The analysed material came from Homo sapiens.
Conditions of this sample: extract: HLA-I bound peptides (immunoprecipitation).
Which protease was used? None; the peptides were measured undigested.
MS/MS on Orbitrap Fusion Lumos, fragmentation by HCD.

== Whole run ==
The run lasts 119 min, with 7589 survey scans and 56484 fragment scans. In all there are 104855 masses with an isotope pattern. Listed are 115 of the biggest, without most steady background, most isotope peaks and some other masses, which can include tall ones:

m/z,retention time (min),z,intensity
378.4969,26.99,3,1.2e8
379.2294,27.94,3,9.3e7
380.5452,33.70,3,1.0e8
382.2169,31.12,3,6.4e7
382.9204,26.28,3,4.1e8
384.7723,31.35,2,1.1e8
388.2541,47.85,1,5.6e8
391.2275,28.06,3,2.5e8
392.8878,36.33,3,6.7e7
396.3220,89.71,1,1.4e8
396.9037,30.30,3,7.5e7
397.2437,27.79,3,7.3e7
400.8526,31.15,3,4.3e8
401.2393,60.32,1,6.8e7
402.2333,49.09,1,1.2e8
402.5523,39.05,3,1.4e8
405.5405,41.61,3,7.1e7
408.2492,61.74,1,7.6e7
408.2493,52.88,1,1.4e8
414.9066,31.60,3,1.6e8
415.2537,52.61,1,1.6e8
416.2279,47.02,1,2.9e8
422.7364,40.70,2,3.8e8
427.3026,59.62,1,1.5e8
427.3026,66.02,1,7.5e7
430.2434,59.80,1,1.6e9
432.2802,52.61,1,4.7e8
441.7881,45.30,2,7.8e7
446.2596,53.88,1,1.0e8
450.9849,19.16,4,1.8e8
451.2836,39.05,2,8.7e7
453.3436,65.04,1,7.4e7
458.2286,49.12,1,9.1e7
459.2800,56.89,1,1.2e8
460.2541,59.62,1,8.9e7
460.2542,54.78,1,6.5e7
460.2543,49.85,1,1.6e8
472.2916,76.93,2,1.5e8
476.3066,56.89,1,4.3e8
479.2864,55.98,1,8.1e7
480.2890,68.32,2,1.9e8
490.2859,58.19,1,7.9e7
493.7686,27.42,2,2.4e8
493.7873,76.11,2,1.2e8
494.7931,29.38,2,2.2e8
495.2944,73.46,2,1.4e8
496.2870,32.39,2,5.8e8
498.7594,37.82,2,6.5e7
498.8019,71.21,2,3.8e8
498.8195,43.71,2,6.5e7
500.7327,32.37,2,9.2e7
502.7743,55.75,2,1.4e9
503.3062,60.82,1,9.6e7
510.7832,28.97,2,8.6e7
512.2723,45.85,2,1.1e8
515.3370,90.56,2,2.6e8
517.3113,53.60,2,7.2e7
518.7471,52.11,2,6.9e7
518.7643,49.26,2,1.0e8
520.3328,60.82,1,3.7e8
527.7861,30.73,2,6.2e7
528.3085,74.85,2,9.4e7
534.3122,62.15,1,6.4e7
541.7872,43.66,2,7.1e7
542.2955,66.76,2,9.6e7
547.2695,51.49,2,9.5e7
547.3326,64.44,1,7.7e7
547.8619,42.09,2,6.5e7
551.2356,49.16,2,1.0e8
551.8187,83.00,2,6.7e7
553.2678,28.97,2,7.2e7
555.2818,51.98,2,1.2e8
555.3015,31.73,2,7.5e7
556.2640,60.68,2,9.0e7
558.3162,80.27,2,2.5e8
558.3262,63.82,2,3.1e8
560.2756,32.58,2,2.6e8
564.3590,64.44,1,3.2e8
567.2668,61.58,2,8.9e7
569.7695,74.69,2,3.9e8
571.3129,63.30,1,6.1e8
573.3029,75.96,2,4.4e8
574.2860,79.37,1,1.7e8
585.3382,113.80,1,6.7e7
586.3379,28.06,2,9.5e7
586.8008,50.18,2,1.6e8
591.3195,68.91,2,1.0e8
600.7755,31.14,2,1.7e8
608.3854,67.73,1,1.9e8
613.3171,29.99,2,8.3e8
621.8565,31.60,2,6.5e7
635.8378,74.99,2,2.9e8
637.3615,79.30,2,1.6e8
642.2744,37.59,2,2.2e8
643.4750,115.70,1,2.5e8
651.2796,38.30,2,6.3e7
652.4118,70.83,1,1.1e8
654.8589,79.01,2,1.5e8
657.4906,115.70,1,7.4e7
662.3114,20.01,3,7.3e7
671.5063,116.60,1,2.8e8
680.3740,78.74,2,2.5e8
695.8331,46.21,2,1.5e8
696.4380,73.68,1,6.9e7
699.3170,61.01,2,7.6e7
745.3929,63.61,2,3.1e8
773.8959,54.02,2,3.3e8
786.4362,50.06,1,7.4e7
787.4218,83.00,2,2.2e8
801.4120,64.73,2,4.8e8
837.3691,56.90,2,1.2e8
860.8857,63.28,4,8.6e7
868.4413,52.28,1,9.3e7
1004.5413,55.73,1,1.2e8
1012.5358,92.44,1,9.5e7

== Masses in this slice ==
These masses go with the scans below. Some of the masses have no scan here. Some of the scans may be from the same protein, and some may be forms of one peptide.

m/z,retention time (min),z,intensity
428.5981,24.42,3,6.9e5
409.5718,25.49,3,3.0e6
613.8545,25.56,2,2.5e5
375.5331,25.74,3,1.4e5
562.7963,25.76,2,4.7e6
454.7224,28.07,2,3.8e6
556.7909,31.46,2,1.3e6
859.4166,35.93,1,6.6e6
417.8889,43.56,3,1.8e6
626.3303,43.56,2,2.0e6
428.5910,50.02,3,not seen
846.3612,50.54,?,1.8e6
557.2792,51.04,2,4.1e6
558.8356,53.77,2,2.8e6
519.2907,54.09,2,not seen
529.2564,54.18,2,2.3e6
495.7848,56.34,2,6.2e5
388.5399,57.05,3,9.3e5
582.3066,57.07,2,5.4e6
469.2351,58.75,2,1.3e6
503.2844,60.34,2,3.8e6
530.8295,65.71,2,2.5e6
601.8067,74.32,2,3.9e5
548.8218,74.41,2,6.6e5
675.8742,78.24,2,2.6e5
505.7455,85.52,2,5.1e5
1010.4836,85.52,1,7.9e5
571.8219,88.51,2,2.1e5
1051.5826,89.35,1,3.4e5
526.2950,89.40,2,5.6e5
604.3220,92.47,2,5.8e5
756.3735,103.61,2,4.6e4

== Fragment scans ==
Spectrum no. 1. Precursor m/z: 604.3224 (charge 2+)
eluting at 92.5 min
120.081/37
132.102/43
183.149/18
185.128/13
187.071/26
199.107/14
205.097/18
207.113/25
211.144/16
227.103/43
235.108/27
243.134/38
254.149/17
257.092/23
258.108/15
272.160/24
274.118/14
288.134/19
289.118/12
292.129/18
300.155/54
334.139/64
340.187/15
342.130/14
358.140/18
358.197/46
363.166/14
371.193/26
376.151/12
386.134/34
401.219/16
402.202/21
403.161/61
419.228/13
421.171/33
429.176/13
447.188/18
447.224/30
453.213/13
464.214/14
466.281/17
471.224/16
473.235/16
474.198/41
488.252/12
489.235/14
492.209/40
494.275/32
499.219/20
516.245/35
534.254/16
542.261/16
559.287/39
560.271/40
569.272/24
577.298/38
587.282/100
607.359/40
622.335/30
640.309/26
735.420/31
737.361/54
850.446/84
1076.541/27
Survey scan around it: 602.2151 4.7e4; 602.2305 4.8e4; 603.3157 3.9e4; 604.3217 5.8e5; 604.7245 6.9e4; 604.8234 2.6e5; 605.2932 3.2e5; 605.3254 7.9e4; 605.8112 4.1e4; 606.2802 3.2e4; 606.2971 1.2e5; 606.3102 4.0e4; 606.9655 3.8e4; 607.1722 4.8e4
Best match: LPPWLQDPEL
Match probability: 99%
Matched peaks:
| m/z | ion |
|---|---|
| 132.102 | y1 |
| 183.149 | a2 |
| 211.144 | b2 |
| 243.134 | y2-H2O |
| 340.187 | y3-H2O |
| 342.130 | int. DPE |
| 358.197 | y3 |
| 466.281 | a4 |
| 494.275 | b4 |
| 607.359 | b5 |
| 622.335 | int. PPWLQ |
| 640.309 | int. PWLQD |
| 735.420 | b6 |
| 737.361 | int. PPWLQD |
| 850.446 | b7 |
| 1076.541 | b9 |

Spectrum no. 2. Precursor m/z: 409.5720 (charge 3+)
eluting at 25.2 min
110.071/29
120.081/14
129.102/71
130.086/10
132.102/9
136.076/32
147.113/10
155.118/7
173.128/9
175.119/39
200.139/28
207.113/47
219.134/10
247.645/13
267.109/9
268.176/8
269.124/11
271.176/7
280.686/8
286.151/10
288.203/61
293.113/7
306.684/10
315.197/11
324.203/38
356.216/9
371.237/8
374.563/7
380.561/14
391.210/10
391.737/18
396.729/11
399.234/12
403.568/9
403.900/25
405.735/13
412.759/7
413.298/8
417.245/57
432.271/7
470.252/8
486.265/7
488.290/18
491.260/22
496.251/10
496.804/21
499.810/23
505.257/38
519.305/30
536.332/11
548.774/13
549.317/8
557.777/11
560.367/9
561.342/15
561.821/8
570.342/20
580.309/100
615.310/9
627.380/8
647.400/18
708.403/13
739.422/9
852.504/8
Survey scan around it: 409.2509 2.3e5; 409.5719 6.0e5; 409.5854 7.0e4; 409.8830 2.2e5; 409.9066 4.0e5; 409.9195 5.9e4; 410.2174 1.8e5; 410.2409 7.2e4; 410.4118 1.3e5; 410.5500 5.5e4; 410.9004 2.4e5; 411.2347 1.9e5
Best match: SFRKKYELR
Match probability: 99%
Matched peaks:
| m/z | ion |
|---|---|
| 120.081 | Imm-F |
| 136.076 | Imm-Y |
| 175.119 | y1 |
| 207.113 | a2 |
| 271.176 | y2-NH3 |
| 288.203 | y2 |
| 293.113 | int. YE |
| 315.197 | b5-H2O(2+) |
| 324.203 | b5(2+) |
| 380.561 | y8(3+) |
| 391.210 | b3 |
| 396.729 | b6-H2O(2+) |
| 399.234 | y3-H2O |
| 403.568 | prec-H2O(3+) |
| 403.900 | prec-NH3(3+) |
| 405.735 | b6(2+) |
| 413.298 | int. RKK |
| 417.245 | y3 |
| 432.271 | int. FRK |
| 470.252 | b7(2+) |
| 488.290 | y7-NH3(2+) |
| 496.804 | y7(2+) |
| 519.305 | b4 |
| 560.367 | int. FRKK |
| 561.821 | y8-NH3(2+) |
| 570.342 | y8(2+) |
| 580.309 | y4 |
| 647.400 | b5 |
| 708.403 | y5 |

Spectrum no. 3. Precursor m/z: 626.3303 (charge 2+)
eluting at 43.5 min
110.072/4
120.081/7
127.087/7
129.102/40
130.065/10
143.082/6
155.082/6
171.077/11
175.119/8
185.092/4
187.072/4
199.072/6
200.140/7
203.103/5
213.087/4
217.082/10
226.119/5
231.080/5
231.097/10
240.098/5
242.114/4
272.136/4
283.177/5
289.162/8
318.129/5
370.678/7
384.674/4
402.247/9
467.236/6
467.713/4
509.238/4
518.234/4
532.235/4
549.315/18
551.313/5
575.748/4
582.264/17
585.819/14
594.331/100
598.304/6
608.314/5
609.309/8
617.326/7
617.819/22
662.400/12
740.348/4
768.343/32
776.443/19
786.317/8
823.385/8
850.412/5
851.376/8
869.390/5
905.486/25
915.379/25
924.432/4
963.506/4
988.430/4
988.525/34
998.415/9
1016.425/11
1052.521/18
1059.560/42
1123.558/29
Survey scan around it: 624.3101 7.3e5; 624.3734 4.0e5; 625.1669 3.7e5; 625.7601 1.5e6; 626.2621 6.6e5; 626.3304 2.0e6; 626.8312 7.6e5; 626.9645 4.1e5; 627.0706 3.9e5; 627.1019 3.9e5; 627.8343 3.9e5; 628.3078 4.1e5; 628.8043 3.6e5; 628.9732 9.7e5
Best match: KAM[+15.9949]ENLFINR
Match probability: 99%
Matched peaks:
| m/z | ion |
|---|---|
| 120.081 | Imm-F |
| 175.119 | y1 |
| 200.140 | b2 |
| 272.136 | y2-NH3 |
| 283.177 | b3-CH4SO |
| 289.162 | y2 |
| 402.247 | y3 |
| 549.315 | y4 |
| 594.331 | prec-CH4SO(2+) |
| 617.326 | prec-H2O(2+) |
| 617.819 | prec-NH3(2+) |
| 662.400 | y5 |
| 776.443 | y6 |
| 850.412 | b7 |
| 905.486 | y7 |
| 963.506 | b8 |
| 988.525 | y8-CH4SO |
| 1052.521 | y8 |
| 1059.560 | y9-CH4SO |
| 1123.558 | y9 |

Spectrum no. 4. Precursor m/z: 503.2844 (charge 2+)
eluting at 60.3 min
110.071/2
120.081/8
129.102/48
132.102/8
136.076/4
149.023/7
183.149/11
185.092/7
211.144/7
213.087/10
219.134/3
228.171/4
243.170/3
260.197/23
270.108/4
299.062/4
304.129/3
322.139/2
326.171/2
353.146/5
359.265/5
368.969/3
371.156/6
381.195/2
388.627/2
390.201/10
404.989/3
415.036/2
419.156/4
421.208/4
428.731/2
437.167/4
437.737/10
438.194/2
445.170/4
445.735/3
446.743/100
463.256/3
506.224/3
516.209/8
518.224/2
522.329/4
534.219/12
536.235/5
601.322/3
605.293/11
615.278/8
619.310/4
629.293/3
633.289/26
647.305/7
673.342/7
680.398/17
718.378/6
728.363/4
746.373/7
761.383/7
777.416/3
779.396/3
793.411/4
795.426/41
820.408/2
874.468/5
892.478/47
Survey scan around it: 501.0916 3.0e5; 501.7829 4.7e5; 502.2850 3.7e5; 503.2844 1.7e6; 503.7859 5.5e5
Best match: LPDGTYVKL
Match probability: 99%
Matched peaks:
| m/z | ion |
|---|---|
| 132.102 | y1 |
| 136.076 | Imm-Y |
| 183.149 | a2 |
| 185.092 | int. PD-CO |
| 211.144 | b2 |
| 213.087 | int. PD |
| 228.171 | int. VK |
| 243.170 | y2-NH3 |
| 260.197 | y2 |
| 270.108 | int. PDG |
| 304.129 | int. GTY-H2O |
| 322.139 | int. GTY |
| 326.171 | b3 |
| 359.265 | y3 |
| 371.156 | int. PDGT |
| 421.208 | int. GTYV |
| 428.731 | b8-H2O(2+) |
| 437.167 | int. DGTY |
| 437.737 | b8(2+) |
| 446.743 | y8(2+) |
| 522.329 | y4 |
| 534.219 | int. PDGTY |
| 619.310 | a6 |
| 629.293 | b6-H2O |
| 633.289 | int. PDGTYV |
| 647.305 | b6 |
| 680.398 | y6 |
| 718.378 | a7 |
| 728.363 | b7-H2O |
| 746.373 | b7 |
| 777.416 | y7-H2O |
| 795.426 | y7 |
| 874.468 | b8 |
| 892.478 | y8 |

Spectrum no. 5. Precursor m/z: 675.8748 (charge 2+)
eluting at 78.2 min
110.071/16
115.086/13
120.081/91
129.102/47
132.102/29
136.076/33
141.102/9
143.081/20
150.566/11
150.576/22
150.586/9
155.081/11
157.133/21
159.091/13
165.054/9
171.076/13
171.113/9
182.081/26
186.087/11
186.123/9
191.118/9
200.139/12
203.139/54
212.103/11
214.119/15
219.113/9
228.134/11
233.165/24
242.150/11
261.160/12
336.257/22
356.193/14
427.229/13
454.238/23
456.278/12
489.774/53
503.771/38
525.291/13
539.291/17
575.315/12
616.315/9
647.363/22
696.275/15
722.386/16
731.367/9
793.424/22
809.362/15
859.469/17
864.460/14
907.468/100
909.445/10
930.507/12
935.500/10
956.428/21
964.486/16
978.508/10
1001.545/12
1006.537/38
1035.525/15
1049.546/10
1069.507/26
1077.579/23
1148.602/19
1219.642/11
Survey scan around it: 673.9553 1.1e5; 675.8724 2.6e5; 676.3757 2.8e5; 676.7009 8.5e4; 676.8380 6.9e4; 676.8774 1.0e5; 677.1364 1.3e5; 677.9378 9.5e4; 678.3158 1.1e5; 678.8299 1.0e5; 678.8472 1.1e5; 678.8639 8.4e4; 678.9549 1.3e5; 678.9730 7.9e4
Best match: FAKDFLAGGVAAAI
Match probability: 98%
Matched peaks:
| m/z | ion |
|---|---|
| 120.081 | Imm-F |
| 132.102 | y1 |
| 186.087 | int. AGG |
| 191.118 | a2 |
| 203.139 | y2 |
| 214.119 | int. GGV |
| 219.113 | b2 |
| 228.134 | int. GVA |
| 242.150 | int. LAG |
| 454.238 | b9(2+) |
| 503.771 | b10(2+) |
| 539.291 | b11(2+) |
| 722.386 | b6 |
| 793.424 | b7 |
| 907.468 | b9 |
| 1006.537 | b10 |
| 1077.579 | b11 |
| 1148.602 | b12 |
| 1219.642 | b13 |

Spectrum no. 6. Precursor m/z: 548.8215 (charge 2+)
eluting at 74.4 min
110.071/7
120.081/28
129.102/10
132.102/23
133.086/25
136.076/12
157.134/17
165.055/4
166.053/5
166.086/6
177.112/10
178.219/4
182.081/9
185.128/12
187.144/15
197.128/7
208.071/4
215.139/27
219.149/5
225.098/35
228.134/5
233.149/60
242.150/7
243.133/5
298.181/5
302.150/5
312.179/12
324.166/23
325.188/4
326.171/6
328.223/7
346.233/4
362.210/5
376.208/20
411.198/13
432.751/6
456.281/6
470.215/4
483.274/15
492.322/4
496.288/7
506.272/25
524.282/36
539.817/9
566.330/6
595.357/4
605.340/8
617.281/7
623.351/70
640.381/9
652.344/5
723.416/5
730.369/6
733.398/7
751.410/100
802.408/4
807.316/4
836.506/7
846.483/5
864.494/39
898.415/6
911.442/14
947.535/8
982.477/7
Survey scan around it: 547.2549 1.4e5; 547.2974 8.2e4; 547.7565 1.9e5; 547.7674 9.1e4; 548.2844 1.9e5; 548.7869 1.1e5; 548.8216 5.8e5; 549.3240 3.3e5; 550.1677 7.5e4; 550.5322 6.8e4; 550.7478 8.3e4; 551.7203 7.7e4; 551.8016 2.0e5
Best match: SHVSLVQLTL
Match probability: 99%
Matched peaks:
| m/z | ion |
|---|---|
| 110.071 | Imm-H |
| 132.102 | y1 |
| 215.139 | y2-H2O |
| 225.098 | b2 |
| 228.134 | int. VQ |
| 233.149 | y2 |
| 242.150 | int. QL |
| 312.179 | b6(2+) |
| 324.166 | b3 |
| 328.223 | y3-H2O |
| 346.233 | y3 |
| 376.208 | b7(2+) |
| 411.198 | b4 |
| 432.751 | b8(2+) |
| 456.281 | y4-H2O |
| 483.274 | b9(2+) |
| 496.288 | a5 |
| 506.272 | b5-H2O |
| 524.282 | b5 |
| 539.817 | prec-H2O(2+) |
| 595.357 | a6 |
| 605.340 | b6-H2O |
| 623.351 | b6 |
| 723.416 | a7 |
| 733.398 | b7-H2O |
| 751.410 | b7 |
| 846.483 | b8-H2O |
| 864.494 | b8 |
| 947.535 | b9-H2O |

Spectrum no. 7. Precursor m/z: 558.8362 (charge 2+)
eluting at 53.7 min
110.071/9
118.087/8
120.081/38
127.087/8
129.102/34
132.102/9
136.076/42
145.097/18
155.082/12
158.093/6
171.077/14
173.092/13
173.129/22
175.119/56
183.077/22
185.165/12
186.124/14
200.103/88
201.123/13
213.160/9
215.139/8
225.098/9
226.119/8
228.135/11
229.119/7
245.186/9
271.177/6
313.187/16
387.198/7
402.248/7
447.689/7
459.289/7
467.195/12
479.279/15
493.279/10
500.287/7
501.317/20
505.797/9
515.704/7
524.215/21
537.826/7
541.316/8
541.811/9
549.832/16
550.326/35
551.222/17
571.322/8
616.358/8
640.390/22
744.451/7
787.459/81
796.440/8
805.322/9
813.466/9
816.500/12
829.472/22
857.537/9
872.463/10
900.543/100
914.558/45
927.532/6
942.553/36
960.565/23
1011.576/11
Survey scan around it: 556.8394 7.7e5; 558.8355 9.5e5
Best match: AQIFRVNLR
Match probability: 99%
Matched peaks:
| m/z | ion |
|---|---|
| 120.081 | Imm-F |
| 158.093 | y1-NH3 |
| 175.119 | y1 |
| 183.077 | b2-NH3 |
| 200.103 | b2 |
| 228.135 | int. NL |
| 271.177 | y2-NH3 |
| 313.187 | b3 |
| 402.248 | y3 |
| 459.289 | y7(2+) |
| 501.317 | y4 |
| 549.832 | prec-H2O(2+) |
| 550.326 | prec-NH3(2+) |
| 616.358 | b5 |
| 640.390 | y5-NH3 |
| 787.459 | y6-NH3 |
| 829.472 | b7 |
| 900.543 | y7-NH3 |
| 914.558 | a8 |
| 942.553 | b8 |

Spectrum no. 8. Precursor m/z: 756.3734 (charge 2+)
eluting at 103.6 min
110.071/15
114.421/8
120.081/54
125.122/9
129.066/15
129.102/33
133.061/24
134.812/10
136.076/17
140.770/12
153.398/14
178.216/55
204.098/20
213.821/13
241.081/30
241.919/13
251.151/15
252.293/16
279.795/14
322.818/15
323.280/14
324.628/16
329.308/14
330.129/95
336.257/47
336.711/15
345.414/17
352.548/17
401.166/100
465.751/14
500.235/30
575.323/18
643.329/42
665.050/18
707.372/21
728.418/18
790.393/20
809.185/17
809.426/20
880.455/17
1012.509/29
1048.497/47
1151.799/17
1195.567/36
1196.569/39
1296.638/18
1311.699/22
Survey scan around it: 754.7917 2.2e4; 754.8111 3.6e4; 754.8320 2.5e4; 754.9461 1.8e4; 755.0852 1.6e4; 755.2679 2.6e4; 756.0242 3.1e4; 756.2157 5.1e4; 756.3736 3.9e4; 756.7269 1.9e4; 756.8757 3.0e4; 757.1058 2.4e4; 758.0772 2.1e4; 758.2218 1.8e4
Best match: [+42.0106]-TDAAVSFAKDFLAGG
Match probability: 99%
Matched peaks:
| m/z | ion |
|---|---|
| 120.081 | Imm-F |
| 129.066 | int. AG |
| 133.061 | y2 |
| 204.098 | y3 |
| 241.081 | b2-H2O |
| 330.129 | b3 |
| 401.166 | b4 |
| 500.235 | b5 |
| 707.372 | y7 |
| 1012.509 | y10 |
| 1048.497 | b10 |
| 1195.567 | b11 |
| 1196.569 | b11 isotope |

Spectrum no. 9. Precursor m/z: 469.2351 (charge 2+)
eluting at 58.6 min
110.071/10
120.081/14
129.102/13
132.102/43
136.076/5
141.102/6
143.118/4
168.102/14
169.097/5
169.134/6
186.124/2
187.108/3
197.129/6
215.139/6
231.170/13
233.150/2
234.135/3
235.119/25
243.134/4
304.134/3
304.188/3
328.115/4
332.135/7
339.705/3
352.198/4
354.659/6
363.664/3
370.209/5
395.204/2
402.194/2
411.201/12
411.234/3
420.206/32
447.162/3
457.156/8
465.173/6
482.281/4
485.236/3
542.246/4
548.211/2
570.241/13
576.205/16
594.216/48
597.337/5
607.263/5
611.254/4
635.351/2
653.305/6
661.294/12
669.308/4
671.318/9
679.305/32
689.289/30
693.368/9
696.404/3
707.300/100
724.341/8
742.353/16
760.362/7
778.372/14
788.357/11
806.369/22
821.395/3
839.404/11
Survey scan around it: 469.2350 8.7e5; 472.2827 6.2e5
Best match: HPDDELVL
Match probability: 90%
Matched peaks:
| m/z | ion |
|---|---|
| 110.071 | Imm-H |
| 132.102 | y1 |
| 215.139 | int. EL-CO |
| 231.170 | y2 |
| 235.119 | b2 |
| 243.134 | int. EL |
| 328.115 | int. PDD |
| 332.135 | b3-H2O |
| 447.162 | b4-H2O |
| 457.156 | int. PDDE |
| 465.173 | b4 |
| 570.241 | int. PDDEL |
| 576.205 | b5-H2O |
| 594.216 | b5 |
| 669.308 | int. PDDELV |
| 679.305 | a6 |
| 689.289 | b6-H2O |
| 707.300 | b6 |
| 778.372 | a7 |
| 788.357 | b7-H2O |
| 806.369 | b7 |

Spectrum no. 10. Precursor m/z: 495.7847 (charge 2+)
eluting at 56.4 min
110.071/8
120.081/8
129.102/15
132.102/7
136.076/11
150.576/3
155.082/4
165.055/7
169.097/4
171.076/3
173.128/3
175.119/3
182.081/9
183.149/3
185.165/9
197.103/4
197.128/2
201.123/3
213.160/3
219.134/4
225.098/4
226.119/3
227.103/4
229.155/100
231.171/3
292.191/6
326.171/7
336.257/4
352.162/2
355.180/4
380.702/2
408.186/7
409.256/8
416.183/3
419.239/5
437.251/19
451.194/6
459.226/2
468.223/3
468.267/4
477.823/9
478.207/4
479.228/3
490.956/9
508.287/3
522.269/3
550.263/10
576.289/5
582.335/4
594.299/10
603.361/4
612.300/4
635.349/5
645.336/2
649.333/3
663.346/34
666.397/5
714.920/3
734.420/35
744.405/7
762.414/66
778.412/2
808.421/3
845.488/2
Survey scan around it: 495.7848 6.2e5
Best match: LVSHPEVPL
Match probability: 99%
Matched peaks:
| m/z | ion |
|---|---|
| 110.071 | Imm-H |
| 132.102 | y1 |
| 185.165 | a2 |
| 197.103 | int. SH-CO |
| 197.128 | int. VP |
| 213.160 | b2 |
| 225.098 | int. SH |
| 227.103 | int. PE |
| 229.155 | y2 |
| 326.171 | int. PEV |
| 380.702 | y7-H2O(2+) |
| 409.256 | a4 |
| 419.239 | b4-H2O |
| 437.251 | b4 |
| 451.194 | int. SHPE |
| 635.349 | a6 |
| 645.336 | b6-H2O |
| 663.346 | b6 |
| 734.420 | a7 |
| 744.405 | b7-H2O |
| 762.414 | b7 |
| 778.412 | y7 |

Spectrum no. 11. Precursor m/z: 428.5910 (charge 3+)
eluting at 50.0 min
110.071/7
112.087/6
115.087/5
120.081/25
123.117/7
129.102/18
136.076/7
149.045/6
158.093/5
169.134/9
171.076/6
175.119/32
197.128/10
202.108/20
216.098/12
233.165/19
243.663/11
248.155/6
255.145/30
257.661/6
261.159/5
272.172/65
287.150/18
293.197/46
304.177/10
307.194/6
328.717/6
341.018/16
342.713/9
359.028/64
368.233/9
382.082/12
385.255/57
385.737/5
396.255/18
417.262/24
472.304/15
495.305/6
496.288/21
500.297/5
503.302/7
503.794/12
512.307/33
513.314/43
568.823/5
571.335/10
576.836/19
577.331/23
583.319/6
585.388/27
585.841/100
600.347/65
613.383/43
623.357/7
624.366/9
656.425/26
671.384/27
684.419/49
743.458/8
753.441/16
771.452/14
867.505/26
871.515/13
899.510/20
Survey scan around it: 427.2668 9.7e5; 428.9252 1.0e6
Best match: LFRPVASQLPR
Match probability: 99%
Matched peaks:
| m/z | ion |
|---|---|
| 112.087 | Imm-R-NH3 |
| 120.081 | Imm-F |
| 158.093 | y1-NH3 |
| 169.134 | int. PV-CO |
| 175.119 | y1 |
| 197.128 | int. PV |
| 216.098 | int. SQ |
| 233.165 | a2 |
| 255.145 | y2-NH3 |
| 257.661 | b4(2+) |
| 261.159 | b2 |
| 272.172 | y2 |
| 304.177 | int. FR |
| 307.194 | b5(2+) |
| 342.713 | b6(2+) |
| 368.233 | y3-NH3 |
| 385.255 | y3 |
| 417.262 | b3 |
| 495.305 | y4-H2O |
| 496.288 | y4-NH3 |
| 500.297 | int. FRPV |
| 503.302 | y9-H2O(2+) |
| 503.794 | y9-NH3(2+) |
| 512.307 | y9(2+) |
| 513.314 | y4 |
| 576.836 | y10-H2O(2+) |
| 577.331 | y10-NH3(2+) |
| 583.319 | y5-NH3 |
| 585.388 | a5 |
| 585.841 | y10(2+) |
| 600.347 | y5 |
| 613.383 | b5 |
| 656.425 | a6 |
| 671.384 | y6 |
| 684.419 | b6 |
| 743.458 | a7 |
| 753.441 | b7-H2O |
| 771.452 | b7 |
| 867.505 | y8 |
| 871.515 | a8 |
| 899.510 | b8 |

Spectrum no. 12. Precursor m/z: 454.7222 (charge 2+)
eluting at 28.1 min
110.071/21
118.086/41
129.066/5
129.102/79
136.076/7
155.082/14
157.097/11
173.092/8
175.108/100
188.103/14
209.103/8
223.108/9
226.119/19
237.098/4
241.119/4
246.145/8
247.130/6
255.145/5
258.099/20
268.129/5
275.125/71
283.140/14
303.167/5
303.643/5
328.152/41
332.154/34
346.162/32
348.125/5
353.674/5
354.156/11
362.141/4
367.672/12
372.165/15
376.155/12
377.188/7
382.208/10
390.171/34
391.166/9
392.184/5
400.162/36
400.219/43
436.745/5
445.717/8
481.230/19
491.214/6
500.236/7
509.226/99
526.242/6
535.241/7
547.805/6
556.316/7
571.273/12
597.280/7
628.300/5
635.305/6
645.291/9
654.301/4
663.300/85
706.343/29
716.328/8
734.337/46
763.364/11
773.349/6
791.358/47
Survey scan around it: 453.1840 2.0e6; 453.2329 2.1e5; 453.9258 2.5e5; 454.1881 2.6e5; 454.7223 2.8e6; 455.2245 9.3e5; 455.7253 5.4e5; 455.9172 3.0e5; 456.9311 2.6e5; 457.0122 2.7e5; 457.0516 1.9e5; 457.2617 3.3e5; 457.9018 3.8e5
Best match: HHAYPGAGV
Match probability: 99%
Matched peaks:
| m/z | ion |
|---|---|
| 110.071 | Imm-H |
| 118.086 | y1 |
| 129.066 | int. GA |
| 136.076 | Imm-Y |
| 155.082 | int. PG |
| 157.097 | y2-H2O |
| 175.108 | y2 |
| 209.103 | int. HA |
| 226.119 | int. PGA |
| 246.145 | y3 |
| 247.130 | a2 |
| 275.125 | b2 |
| 283.140 | int. PGAG |
| 303.167 | y4 |
| 303.643 | b5(2+) |
| 328.152 | b3-H2O |
| 332.154 | b6(2+) |
| 346.162 | b3 |
| 367.672 | b7(2+) |
| 372.165 | int. HAY |
| 400.219 | y5 |
| 445.717 | prec-H2O(2+) |
| 481.230 | a4 |
| 491.214 | b4-H2O |
| 509.226 | b4 |
| 635.305 | a6 |
| 645.291 | b6-H2O |
| 663.300 | b6 |
| 706.343 | a7 |
| 716.328 | b7-H2O |
| 734.337 | b7 |
| 763.364 | a8 |
| 773.349 | b8-H2O |
| 791.358 | b8 |

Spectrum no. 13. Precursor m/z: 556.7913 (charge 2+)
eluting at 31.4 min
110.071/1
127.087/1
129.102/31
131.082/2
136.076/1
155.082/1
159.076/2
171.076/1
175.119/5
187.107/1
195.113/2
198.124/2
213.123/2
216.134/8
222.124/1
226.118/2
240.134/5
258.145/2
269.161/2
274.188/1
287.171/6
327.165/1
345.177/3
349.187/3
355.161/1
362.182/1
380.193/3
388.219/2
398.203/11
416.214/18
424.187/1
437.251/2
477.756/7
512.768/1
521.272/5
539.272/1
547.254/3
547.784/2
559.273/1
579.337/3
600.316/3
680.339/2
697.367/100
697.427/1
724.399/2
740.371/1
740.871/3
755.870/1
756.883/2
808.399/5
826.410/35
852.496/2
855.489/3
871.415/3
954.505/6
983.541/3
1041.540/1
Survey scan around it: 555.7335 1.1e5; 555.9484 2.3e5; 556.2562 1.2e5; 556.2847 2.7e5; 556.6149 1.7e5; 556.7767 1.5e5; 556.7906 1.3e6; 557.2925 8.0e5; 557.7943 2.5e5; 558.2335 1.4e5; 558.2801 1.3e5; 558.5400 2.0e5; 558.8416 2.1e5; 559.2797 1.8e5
Best match: ASKEPYYVR
Match probability: 99%
Matched peaks:
| m/z | ion |
|---|---|
| 131.082 | a2 |
| 136.076 | Imm-Y |
| 159.076 | b2 |
| 175.119 | y1 |
| 198.124 | int. SK-H2O |
| 216.134 | int. SK |
| 240.134 | int. KE-H2O |
| 258.145 | int. KE |
| 269.161 | b3-H2O |
| 274.188 | y2 |
| 287.171 | b3 |
| 327.165 | int. SKE-H2O |
| 345.177 | int. SKE |
| 349.187 | y5(2+) |
| 388.219 | a4 |
| 398.203 | b4-H2O |
| 416.214 | b4 |
| 424.187 | int. PYY |
| 437.251 | y3 |
| 477.756 | y7(2+) |
| 521.272 | y8(2+) |
| 547.784 | prec-H2O(2+) |
| 600.316 | y4 |
| 680.339 | y5-NH3 |
| 697.367 | y5 |
| 808.399 | y6-H2O |
| 826.410 | y6 |
| 954.505 | y7 |
| 1041.540 | y8 |

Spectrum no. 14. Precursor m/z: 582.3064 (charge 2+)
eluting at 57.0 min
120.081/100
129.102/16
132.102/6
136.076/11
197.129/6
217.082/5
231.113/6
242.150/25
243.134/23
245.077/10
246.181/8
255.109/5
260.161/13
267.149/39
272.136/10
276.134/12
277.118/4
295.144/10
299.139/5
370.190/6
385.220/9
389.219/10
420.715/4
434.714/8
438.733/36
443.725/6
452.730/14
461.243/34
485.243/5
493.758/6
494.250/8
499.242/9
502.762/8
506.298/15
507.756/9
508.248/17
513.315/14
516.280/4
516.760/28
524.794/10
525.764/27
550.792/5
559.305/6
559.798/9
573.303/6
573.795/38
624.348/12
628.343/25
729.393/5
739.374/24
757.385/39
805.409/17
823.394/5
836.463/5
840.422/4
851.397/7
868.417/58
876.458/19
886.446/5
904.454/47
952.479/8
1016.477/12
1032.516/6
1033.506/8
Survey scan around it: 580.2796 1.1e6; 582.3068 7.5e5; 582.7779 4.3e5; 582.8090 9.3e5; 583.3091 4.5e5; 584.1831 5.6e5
Best match: DRIKDEFQL
Match probability: 99%
Matched peaks:
| m/z | ion |
|---|---|
| 120.081 | Imm-F |
| 132.102 | y1 |
| 217.082 | int. DE-CO |
| 242.150 | y2-H2O |
| 243.134 | y2-NH3 |
| 245.077 | int. DE |
| 255.109 | b2-NH3 |
| 260.161 | y2 |
| 272.136 | b2 |
| 276.134 | int. FQ |
| 277.118 | int. EF |
| 370.190 | b6-H2O(2+) |
| 385.220 | b3 |
| 389.219 | y3-H2O |
| 443.725 | b7-H2O(2+) |
| 452.730 | b7(2+) |
| 507.756 | b8-H2O(2+) |
| 508.248 | b8-NH3(2+) |
| 513.315 | b4 |
| 516.280 | y8-NH3(2+) |
| 516.760 | b8(2+) |
| 524.794 | y8(2+) |
| 573.303 | prec-H2O(2+) |
| 573.795 | prec-NH3(2+) |
| 628.343 | b5 |
| 729.393 | a6 |
| 739.374 | b6-H2O |
| 757.385 | b6 |
| 876.458 | a7 |
| 886.446 | b7-H2O |
| 904.454 | b7 |
| 1032.516 | b8 |

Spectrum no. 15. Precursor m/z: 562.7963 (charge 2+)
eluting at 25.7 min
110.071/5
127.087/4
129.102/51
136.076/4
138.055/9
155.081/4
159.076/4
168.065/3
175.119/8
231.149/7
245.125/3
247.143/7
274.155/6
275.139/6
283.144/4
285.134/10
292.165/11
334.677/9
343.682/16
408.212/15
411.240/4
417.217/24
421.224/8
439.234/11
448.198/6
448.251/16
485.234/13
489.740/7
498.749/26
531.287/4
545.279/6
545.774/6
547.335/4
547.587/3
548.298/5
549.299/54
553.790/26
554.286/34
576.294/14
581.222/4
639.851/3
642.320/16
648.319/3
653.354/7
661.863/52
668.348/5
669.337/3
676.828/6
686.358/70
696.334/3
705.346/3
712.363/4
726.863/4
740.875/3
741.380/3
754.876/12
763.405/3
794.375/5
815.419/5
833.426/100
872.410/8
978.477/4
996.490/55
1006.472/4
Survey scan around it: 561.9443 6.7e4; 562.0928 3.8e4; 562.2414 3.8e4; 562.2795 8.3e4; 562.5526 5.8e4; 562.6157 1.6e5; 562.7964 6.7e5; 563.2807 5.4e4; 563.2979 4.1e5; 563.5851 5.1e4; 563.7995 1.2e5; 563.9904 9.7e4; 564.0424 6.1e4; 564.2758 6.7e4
Best match: KYFHTSVSR
Match probability: 99%
Matched peaks:
| m/z | ion |
|---|---|
| 110.071 | Imm-H |
| 136.076 | Imm-Y |
| 175.119 | y1 |
| 245.125 | y2-NH3 |
| 274.155 | b2-H2O |
| 275.139 | b2-NH3 |
| 285.134 | int. FH |
| 292.165 | b2 |
| 334.677 | y6-H2O(2+) |
| 343.682 | y6(2+) |
| 408.212 | y7-H2O(2+) |
| 411.240 | a3 |
| 417.217 | y7(2+) |
| 421.224 | b3-H2O |
| 439.234 | b3 |
| 448.198 | int. YFH |
| 448.251 | y4 |
| 489.740 | y8-H2O(2+) |
| 498.749 | y8(2+) |
| 531.287 | y5-H2O |
| 548.298 | a4 |
| 549.299 | y5 |
| 553.790 | prec-H2O(2+) |
| 554.286 | prec-NH3(2+) |
| 576.294 | b4 |
| 668.348 | y6-H2O |
| 669.337 | y6-NH3 |
| 686.358 | y6 |
| 815.419 | y7-H2O |
| 833.426 | y7 |
| 978.477 | y8-H2O |
| 996.490 | y8 |

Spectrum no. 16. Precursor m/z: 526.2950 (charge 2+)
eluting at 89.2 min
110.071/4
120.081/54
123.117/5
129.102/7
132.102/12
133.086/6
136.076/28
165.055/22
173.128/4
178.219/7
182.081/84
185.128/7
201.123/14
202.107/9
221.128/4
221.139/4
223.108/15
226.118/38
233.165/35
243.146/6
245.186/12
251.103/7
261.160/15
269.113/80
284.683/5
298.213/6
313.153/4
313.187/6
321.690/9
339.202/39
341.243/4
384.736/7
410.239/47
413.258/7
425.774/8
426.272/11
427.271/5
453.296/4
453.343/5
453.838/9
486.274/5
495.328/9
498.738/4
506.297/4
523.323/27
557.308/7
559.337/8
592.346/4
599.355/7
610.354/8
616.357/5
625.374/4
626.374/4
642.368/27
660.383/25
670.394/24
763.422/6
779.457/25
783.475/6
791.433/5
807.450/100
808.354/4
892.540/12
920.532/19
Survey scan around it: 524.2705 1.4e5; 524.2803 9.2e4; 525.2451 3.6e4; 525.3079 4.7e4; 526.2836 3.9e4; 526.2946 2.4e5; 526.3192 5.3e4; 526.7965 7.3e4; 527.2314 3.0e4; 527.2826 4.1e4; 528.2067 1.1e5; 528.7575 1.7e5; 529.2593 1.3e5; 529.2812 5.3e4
Best match: LFPQLAISY
Match probability: 95%
Matched peaks:
| m/z | ion |
|---|---|
| 120.081 | Imm-F |
| 136.076 | Imm-Y |
| 182.081 | y1 |
| 233.165 | a2 |
| 251.103 | y2-H2O |
| 261.160 | b2 |
| 269.113 | y2 |
| 298.213 | int. LAI |
| 313.187 | int. QLA |
| 339.202 | int. PQL |
| 410.239 | int. PQLA |
| 426.272 | int. QLAI |
| 486.274 | b4 |
| 523.323 | int. PQLAI |
| 599.355 | b5 |
| 610.354 | int. PQLAIS |
| 670.394 | b6 |
| 783.475 | b7 |
| 791.433 | y7 |

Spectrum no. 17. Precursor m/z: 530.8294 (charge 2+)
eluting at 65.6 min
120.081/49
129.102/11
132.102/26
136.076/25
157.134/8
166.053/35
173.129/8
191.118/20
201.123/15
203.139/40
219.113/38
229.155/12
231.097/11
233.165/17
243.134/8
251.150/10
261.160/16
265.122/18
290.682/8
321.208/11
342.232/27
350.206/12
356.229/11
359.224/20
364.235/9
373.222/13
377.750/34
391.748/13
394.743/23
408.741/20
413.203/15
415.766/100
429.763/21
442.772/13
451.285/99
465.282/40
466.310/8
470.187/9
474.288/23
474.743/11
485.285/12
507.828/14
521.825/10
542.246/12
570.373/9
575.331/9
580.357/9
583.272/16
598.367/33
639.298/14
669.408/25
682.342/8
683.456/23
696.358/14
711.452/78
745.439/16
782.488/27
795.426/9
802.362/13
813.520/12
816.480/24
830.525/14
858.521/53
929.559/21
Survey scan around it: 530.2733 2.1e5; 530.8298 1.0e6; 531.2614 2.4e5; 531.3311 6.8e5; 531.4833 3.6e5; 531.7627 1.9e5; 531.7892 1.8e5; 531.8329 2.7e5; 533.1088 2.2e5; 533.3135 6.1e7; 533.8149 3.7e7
Best match: ERAKIIFAI
Match probability: 95%
Matched peaks:
| m/z | ion |
|---|---|
| 120.081 | Imm-F |
| 132.102 | y1 |
| 203.139 | y2 |
| 290.682 | b5-H2O(2+) |
| 350.206 | y3 |
| 356.229 | b6(2+) |
| 429.763 | b7(2+) |
| 465.282 | b8(2+) |
| 466.310 | y8(2+) |
| 485.285 | b4 |
| 521.825 | prec-H2O(2+) |
| 570.373 | a5 |
| 580.357 | b5-H2O |
| 598.367 | b5 |
| 683.456 | a6 |
| 711.452 | b6 |
| 830.525 | a7 |
| 858.521 | b7 |
| 929.559 | b8 |

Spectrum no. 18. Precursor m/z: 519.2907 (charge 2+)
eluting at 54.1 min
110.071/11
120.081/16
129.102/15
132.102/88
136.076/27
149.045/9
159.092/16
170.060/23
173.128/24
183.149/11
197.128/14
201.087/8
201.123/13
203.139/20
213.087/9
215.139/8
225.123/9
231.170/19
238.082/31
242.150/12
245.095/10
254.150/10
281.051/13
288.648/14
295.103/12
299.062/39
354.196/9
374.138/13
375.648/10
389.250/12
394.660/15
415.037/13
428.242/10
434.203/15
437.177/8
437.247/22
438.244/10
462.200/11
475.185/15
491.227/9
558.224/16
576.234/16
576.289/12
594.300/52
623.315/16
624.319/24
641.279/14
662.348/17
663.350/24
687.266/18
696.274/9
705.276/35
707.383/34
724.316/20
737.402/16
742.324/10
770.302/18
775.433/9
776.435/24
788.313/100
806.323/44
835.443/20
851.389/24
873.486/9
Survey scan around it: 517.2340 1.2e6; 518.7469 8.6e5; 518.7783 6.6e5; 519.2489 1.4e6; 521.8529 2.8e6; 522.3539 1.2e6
Best match: HQLSQLQAL
Match probability: 55%
Alternative assignments: AGSIHGALQAI (40%)
The evidence is split between these peptides.
Matched peaks for the first candidate:
| m/z | ion |
|---|---|
| 110.071 | Imm-H |
| 132.102 | y1 |
| 203.139 | y2 |
| 288.648 | b5-H2O(2+) |
| 354.196 | b6(2+) |
| 576.289 | b5-H2O |
| 594.300 | b5 |
| 707.383 | b6 |
| 835.443 | b7 |

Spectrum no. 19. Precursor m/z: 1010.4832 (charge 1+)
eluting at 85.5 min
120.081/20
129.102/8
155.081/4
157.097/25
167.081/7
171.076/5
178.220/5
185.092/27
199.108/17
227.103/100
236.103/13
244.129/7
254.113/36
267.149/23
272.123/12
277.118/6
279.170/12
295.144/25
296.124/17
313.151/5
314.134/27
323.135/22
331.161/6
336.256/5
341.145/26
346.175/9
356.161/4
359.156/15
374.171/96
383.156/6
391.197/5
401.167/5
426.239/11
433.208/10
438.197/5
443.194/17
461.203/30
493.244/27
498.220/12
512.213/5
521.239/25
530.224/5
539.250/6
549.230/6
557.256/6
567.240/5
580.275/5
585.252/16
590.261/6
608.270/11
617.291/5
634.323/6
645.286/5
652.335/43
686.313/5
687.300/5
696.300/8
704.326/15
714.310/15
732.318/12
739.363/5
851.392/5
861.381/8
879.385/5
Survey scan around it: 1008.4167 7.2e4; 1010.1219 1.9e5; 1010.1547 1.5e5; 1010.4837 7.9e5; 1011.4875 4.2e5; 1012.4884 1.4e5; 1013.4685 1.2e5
Best match: SPSSPEFFL
Match probability: 99%
Matched peaks:
| m/z | ion |
|---|---|
| 120.081 | Imm-F |
| 157.097 | a2 |
| 185.092 | b2 |
| 244.129 | a3 |
| 272.123 | b3 |
| 279.170 | y2 |
| 296.124 | int. SPE-H2O |
| 314.134 | int. SPE |
| 331.161 | a4 |
| 341.145 | b4-H2O |
| 356.161 | int. PEF-H2O |
| 359.156 | b4 |
| 374.171 | int. PEF |
| 401.167 | int. SSPE |
| 426.239 | y3 |
| 438.197 | b5-H2O |
| 461.203 | int. SPEF |
| 498.220 | int. PSSPE |
| 521.239 | int. PEFF |
| 557.256 | a6 |
| 567.240 | b6-H2O |
| 585.252 | b6 |
| 634.323 | y5-H2O |
| 645.286 | int. PSSPEF |
| 652.335 | y5 |
| 704.326 | a7 |
| 714.310 | b7-H2O |
| 732.318 | b7 |
| 739.363 | y6 |
| 851.392 | a8 |
| 861.381 | b8-H2O |
| 879.385 | b8 |

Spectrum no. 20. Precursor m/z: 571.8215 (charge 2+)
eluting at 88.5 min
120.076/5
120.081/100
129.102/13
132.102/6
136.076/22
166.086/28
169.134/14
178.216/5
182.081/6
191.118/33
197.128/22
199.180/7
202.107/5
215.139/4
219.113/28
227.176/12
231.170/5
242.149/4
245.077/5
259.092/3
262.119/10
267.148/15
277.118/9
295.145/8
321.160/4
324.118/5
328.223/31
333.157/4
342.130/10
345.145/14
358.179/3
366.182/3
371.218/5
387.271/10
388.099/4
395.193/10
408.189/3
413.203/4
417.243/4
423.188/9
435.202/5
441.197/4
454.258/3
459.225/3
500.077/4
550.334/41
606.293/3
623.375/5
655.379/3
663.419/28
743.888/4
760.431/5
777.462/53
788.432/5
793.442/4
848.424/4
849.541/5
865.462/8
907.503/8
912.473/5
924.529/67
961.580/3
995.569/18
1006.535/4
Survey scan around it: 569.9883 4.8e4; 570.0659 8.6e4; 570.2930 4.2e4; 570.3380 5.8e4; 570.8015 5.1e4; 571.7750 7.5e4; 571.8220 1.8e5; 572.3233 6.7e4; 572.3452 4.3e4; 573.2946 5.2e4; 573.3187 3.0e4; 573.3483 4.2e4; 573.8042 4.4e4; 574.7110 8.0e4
Best match: FAFNLYRVL
Match probability: 99%
Matched peaks:
| m/z | ion |
|---|---|
| 120.081 | Imm-F |
| 132.102 | y1 |
| 136.076 | Imm-Y |
| 191.118 | a2 |
| 219.113 | b2 |
| 231.170 | y2 |
| 262.119 | int. FN |
| 333.157 | int. AFN |
| 366.182 | b3 |
| 387.271 | y3 |
| 454.258 | y7-NH3(2+) |
| 550.334 | y4 |
| 663.419 | y5 |
| 760.431 | y6-NH3 |
| 777.462 | y6 |
| 907.503 | y7-NH3 |
| 912.473 | b7 |
| 924.529 | y7 |
| 995.569 | y8 |

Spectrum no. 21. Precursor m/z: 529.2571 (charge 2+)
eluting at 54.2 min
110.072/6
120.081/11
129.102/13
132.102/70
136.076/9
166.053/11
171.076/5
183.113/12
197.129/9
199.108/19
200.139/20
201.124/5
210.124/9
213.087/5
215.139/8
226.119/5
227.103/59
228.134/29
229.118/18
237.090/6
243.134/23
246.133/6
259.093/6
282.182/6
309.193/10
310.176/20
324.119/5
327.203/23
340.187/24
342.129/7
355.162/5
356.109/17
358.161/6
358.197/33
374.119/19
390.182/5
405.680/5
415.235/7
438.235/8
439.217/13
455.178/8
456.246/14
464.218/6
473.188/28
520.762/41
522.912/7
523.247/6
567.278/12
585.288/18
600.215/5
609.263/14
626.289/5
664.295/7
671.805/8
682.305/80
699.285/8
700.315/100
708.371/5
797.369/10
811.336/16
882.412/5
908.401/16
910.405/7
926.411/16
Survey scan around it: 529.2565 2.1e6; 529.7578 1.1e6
Best match: QVVEEDPEL
Match probability: 99%
Matched peaks:
| m/z | ion |
|---|---|
| 132.102 | y1 |
| 199.108 | int. PE-CO |
| 200.139 | a2 |
| 201.124 | int. VE-CO |
| 210.124 | b2-H2O |
| 213.087 | int. DP |
| 227.103 | int. PE |
| 228.134 | b2 |
| 229.118 | int. VE |
| 243.134 | y2-H2O |
| 259.093 | int. EE |
| 309.193 | b3-H2O |
| 310.176 | b3-NH3 |
| 324.119 | int. EDP-H2O |
| 327.203 | b3 |
| 340.187 | y3-H2O |
| 342.129 | int. EDP |
| 356.109 | int. EED-H2O |
| 358.161 | int. VEE |
| 358.197 | y3 |
| 374.119 | int. EED |
| 438.235 | b4-H2O |
| 439.217 | b4-NH3 |
| 456.246 | b4 |
| 473.188 | int. VEED |
| 567.278 | b5-H2O |
| 585.288 | b5 |
| 682.305 | b6-H2O |
| 700.315 | b6 |
| 797.369 | b7 |
| 908.401 | b8-H2O |
| 926.411 | b8 |

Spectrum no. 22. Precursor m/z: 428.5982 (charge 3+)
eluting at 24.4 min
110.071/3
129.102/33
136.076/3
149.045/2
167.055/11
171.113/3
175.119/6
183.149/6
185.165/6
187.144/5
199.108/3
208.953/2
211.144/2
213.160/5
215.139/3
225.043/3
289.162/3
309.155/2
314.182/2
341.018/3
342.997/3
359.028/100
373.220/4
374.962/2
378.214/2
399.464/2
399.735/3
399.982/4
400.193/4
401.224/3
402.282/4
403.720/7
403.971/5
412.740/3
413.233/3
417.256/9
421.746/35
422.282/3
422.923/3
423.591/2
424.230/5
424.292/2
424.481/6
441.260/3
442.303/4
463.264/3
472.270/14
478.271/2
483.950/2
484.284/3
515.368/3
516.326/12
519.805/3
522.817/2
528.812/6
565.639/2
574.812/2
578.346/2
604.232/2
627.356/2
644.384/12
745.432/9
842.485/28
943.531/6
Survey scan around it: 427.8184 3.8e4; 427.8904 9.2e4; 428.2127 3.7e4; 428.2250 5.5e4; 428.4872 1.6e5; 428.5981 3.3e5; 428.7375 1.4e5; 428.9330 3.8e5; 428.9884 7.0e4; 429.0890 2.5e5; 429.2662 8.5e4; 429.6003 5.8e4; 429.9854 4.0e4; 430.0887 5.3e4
Best match: KVLTPTQVKNR
Match probability: 99%
Matched peaks:
| m/z | ion |
|---|---|
| 175.119 | y1 |
| 211.144 | b2-NH3 |
| 289.162 | y2 |
| 314.182 | y5-NH3(2+) |
| 373.220 | y6(2+) |
| 412.740 | y7-H2O(2+) |
| 413.233 | y7-NH3(2+) |
| 417.256 | y3 |
| 421.746 | y7(2+) |
| 422.923 | prec-NH3(3+) |
| 424.292 | b4-H2O |
| 442.303 | b4 |
| 463.264 | y8-H2O(2+) |
| 472.270 | y8(2+) |
| 516.326 | y4 |
| 519.805 | y9-H2O(2+) |
| 528.812 | y9(2+) |
| 578.346 | y10(2+) |
| 627.356 | y5-NH3 |
| 644.384 | y5 |
| 745.432 | y6 |
| 842.485 | y7 |
| 943.531 | y8 |

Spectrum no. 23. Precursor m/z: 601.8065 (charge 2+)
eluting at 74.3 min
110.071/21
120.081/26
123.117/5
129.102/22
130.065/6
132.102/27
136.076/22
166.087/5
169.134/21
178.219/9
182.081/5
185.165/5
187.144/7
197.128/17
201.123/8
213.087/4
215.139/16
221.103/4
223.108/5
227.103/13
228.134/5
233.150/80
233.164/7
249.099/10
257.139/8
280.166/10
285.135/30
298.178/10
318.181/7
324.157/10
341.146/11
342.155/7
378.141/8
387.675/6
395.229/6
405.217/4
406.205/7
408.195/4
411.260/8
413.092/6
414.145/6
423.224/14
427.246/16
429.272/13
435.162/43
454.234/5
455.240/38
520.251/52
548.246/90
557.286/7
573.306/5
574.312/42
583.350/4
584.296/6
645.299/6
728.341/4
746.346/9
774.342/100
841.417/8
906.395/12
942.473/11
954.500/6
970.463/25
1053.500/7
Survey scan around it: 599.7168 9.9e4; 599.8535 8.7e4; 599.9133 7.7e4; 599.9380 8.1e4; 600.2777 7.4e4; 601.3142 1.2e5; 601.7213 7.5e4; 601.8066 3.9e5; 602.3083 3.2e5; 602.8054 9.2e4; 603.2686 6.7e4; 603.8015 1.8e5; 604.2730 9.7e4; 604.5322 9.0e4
Best match: [-17.0265]-QHEGLPEPVTL
Match probability: 99%
Matched peaks:
| m/z | ion |
|---|---|
| 110.071 | Imm-H |
| 132.102 | y1 |
| 169.134 | int. PV-CO |
| 197.128 | int. PV |
| 201.123 | int. VT |
| 215.139 | y2-H2O |
| 221.103 | a2 |
| 227.103 | int. PE |
| 233.150 | y2 |
| 249.099 | b2 |
| 280.166 | int. PVT-H2O |
| 298.178 | int. PVT |
| 324.157 | int. PEP |
| 378.141 | b3 |
| 387.675 | b7(2+) |
| 411.260 | y4-H2O |
| 423.224 | int. PEPV |
| 429.272 | y4 |
| 435.162 | b4 |
| 520.251 | a5 |
| 548.246 | b5 |
| 645.299 | b6 |
| 746.346 | a7 |
| 774.342 | b7 |
| 942.473 | a9 |
| 970.463 | b9 |
| 1053.500 | b10-H2O |

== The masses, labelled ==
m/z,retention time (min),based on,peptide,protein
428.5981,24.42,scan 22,KVLTPTQVKNR,PEBP1
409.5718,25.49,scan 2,SFRKKYELR,PEBP1
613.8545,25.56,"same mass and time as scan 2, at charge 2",SFRKKYELR,PEBP1
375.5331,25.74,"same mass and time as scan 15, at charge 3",KYFHTSVSR,HLA-E
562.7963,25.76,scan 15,KYFHTSVSR,HLA-E
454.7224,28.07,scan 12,HHAYPGAGV,MAFB
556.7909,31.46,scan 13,ASKEPYYVR,MYO1D
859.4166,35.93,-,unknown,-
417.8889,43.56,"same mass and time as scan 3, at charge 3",KAM[+15.9949]ENLFINR,ALOX5
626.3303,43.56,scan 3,KAM[+15.9949]ENLFINR,ALOX5
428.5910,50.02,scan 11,LFRPVASQLPR,PHB1
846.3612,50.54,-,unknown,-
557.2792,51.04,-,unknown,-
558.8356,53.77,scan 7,AQIFRVNLR,HLA-E
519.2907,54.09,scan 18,HQLSQLQAL (uncertain),"TLE5, if the peptide is right"
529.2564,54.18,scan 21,QVVEEDPEL,ALOX5
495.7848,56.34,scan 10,LVSHPEVPL,ALDH8A1
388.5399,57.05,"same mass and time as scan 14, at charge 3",DRIKDEFQL,TLE5
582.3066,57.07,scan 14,DRIKDEFQL,TLE5
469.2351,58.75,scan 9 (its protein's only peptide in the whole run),HPDDELVL,POLD2 (rests on one peptide)
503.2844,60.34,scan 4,LPDGTYVKL,ACOX2
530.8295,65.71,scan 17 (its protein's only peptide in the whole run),ERAKIIFAI,TCIM (rests on one peptide)
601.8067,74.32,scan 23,[-17.0265]-QHEGLPEPVTL,HLA-E
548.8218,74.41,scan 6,SHVSLVQLTL,PCNA
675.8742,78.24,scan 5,FAKDFLAGGVAAAI,SLC25A5
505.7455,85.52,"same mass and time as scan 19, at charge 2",SPSSPEFFL,MAFB
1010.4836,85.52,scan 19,SPSSPEFFL,MAFB
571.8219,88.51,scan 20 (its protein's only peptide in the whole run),FAFNLYRVL,SERPIND1 (rests on one peptide)
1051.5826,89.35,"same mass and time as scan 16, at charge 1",LFPQLAISY,ACOX2
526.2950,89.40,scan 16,LFPQLAISY,ACOX2
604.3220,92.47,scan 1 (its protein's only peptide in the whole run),LPPWLQDPEL,OTULIN (rests on one peptide)
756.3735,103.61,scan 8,[+42.0106]-TDAAVSFAKDFLAGG,SLC25A5

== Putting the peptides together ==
- Scans 2 and 22: 2 peptides of Phosphatidylethanolamine-binding protein 1 (PEBP1, P30086). These scans cover residues 39-49 and 153-161 of its 187 residues.
- Scans 3 and 21: 2 peptides of Polyunsaturated fatty acid 5-lipoxygenase (ALOX5, P09917). These scans cover residues 184-193 and 498-506 of its 674 residues.
- Scans 4 and 16: 2 peptides of Peroxisomal acyl-coenzyme A oxidase 2 (ACOX2, Q99424). These scans cover residues 275-283 and 347-355 of its 681 residues.
- Scans 5 and 8: 2 peptides of ADP/ATP translocase 2 (SLC25A5, P05141). These scans cover residues 2-21 of its 298 residues.
- Scans 7, 15 and 23: 3 peptides of HLA class I histocompatibility antigen, alpha chain E (HLA-E, P13747). These scans cover residues 27-35, 92-100 and 283-293 of its 358 residues.
- Scans 12 and 19: 2 peptides of Transcription factor MafB (MAFB, Q9Y5Q3). These scans cover residues 142-150 and 315-323 of its 323 residues.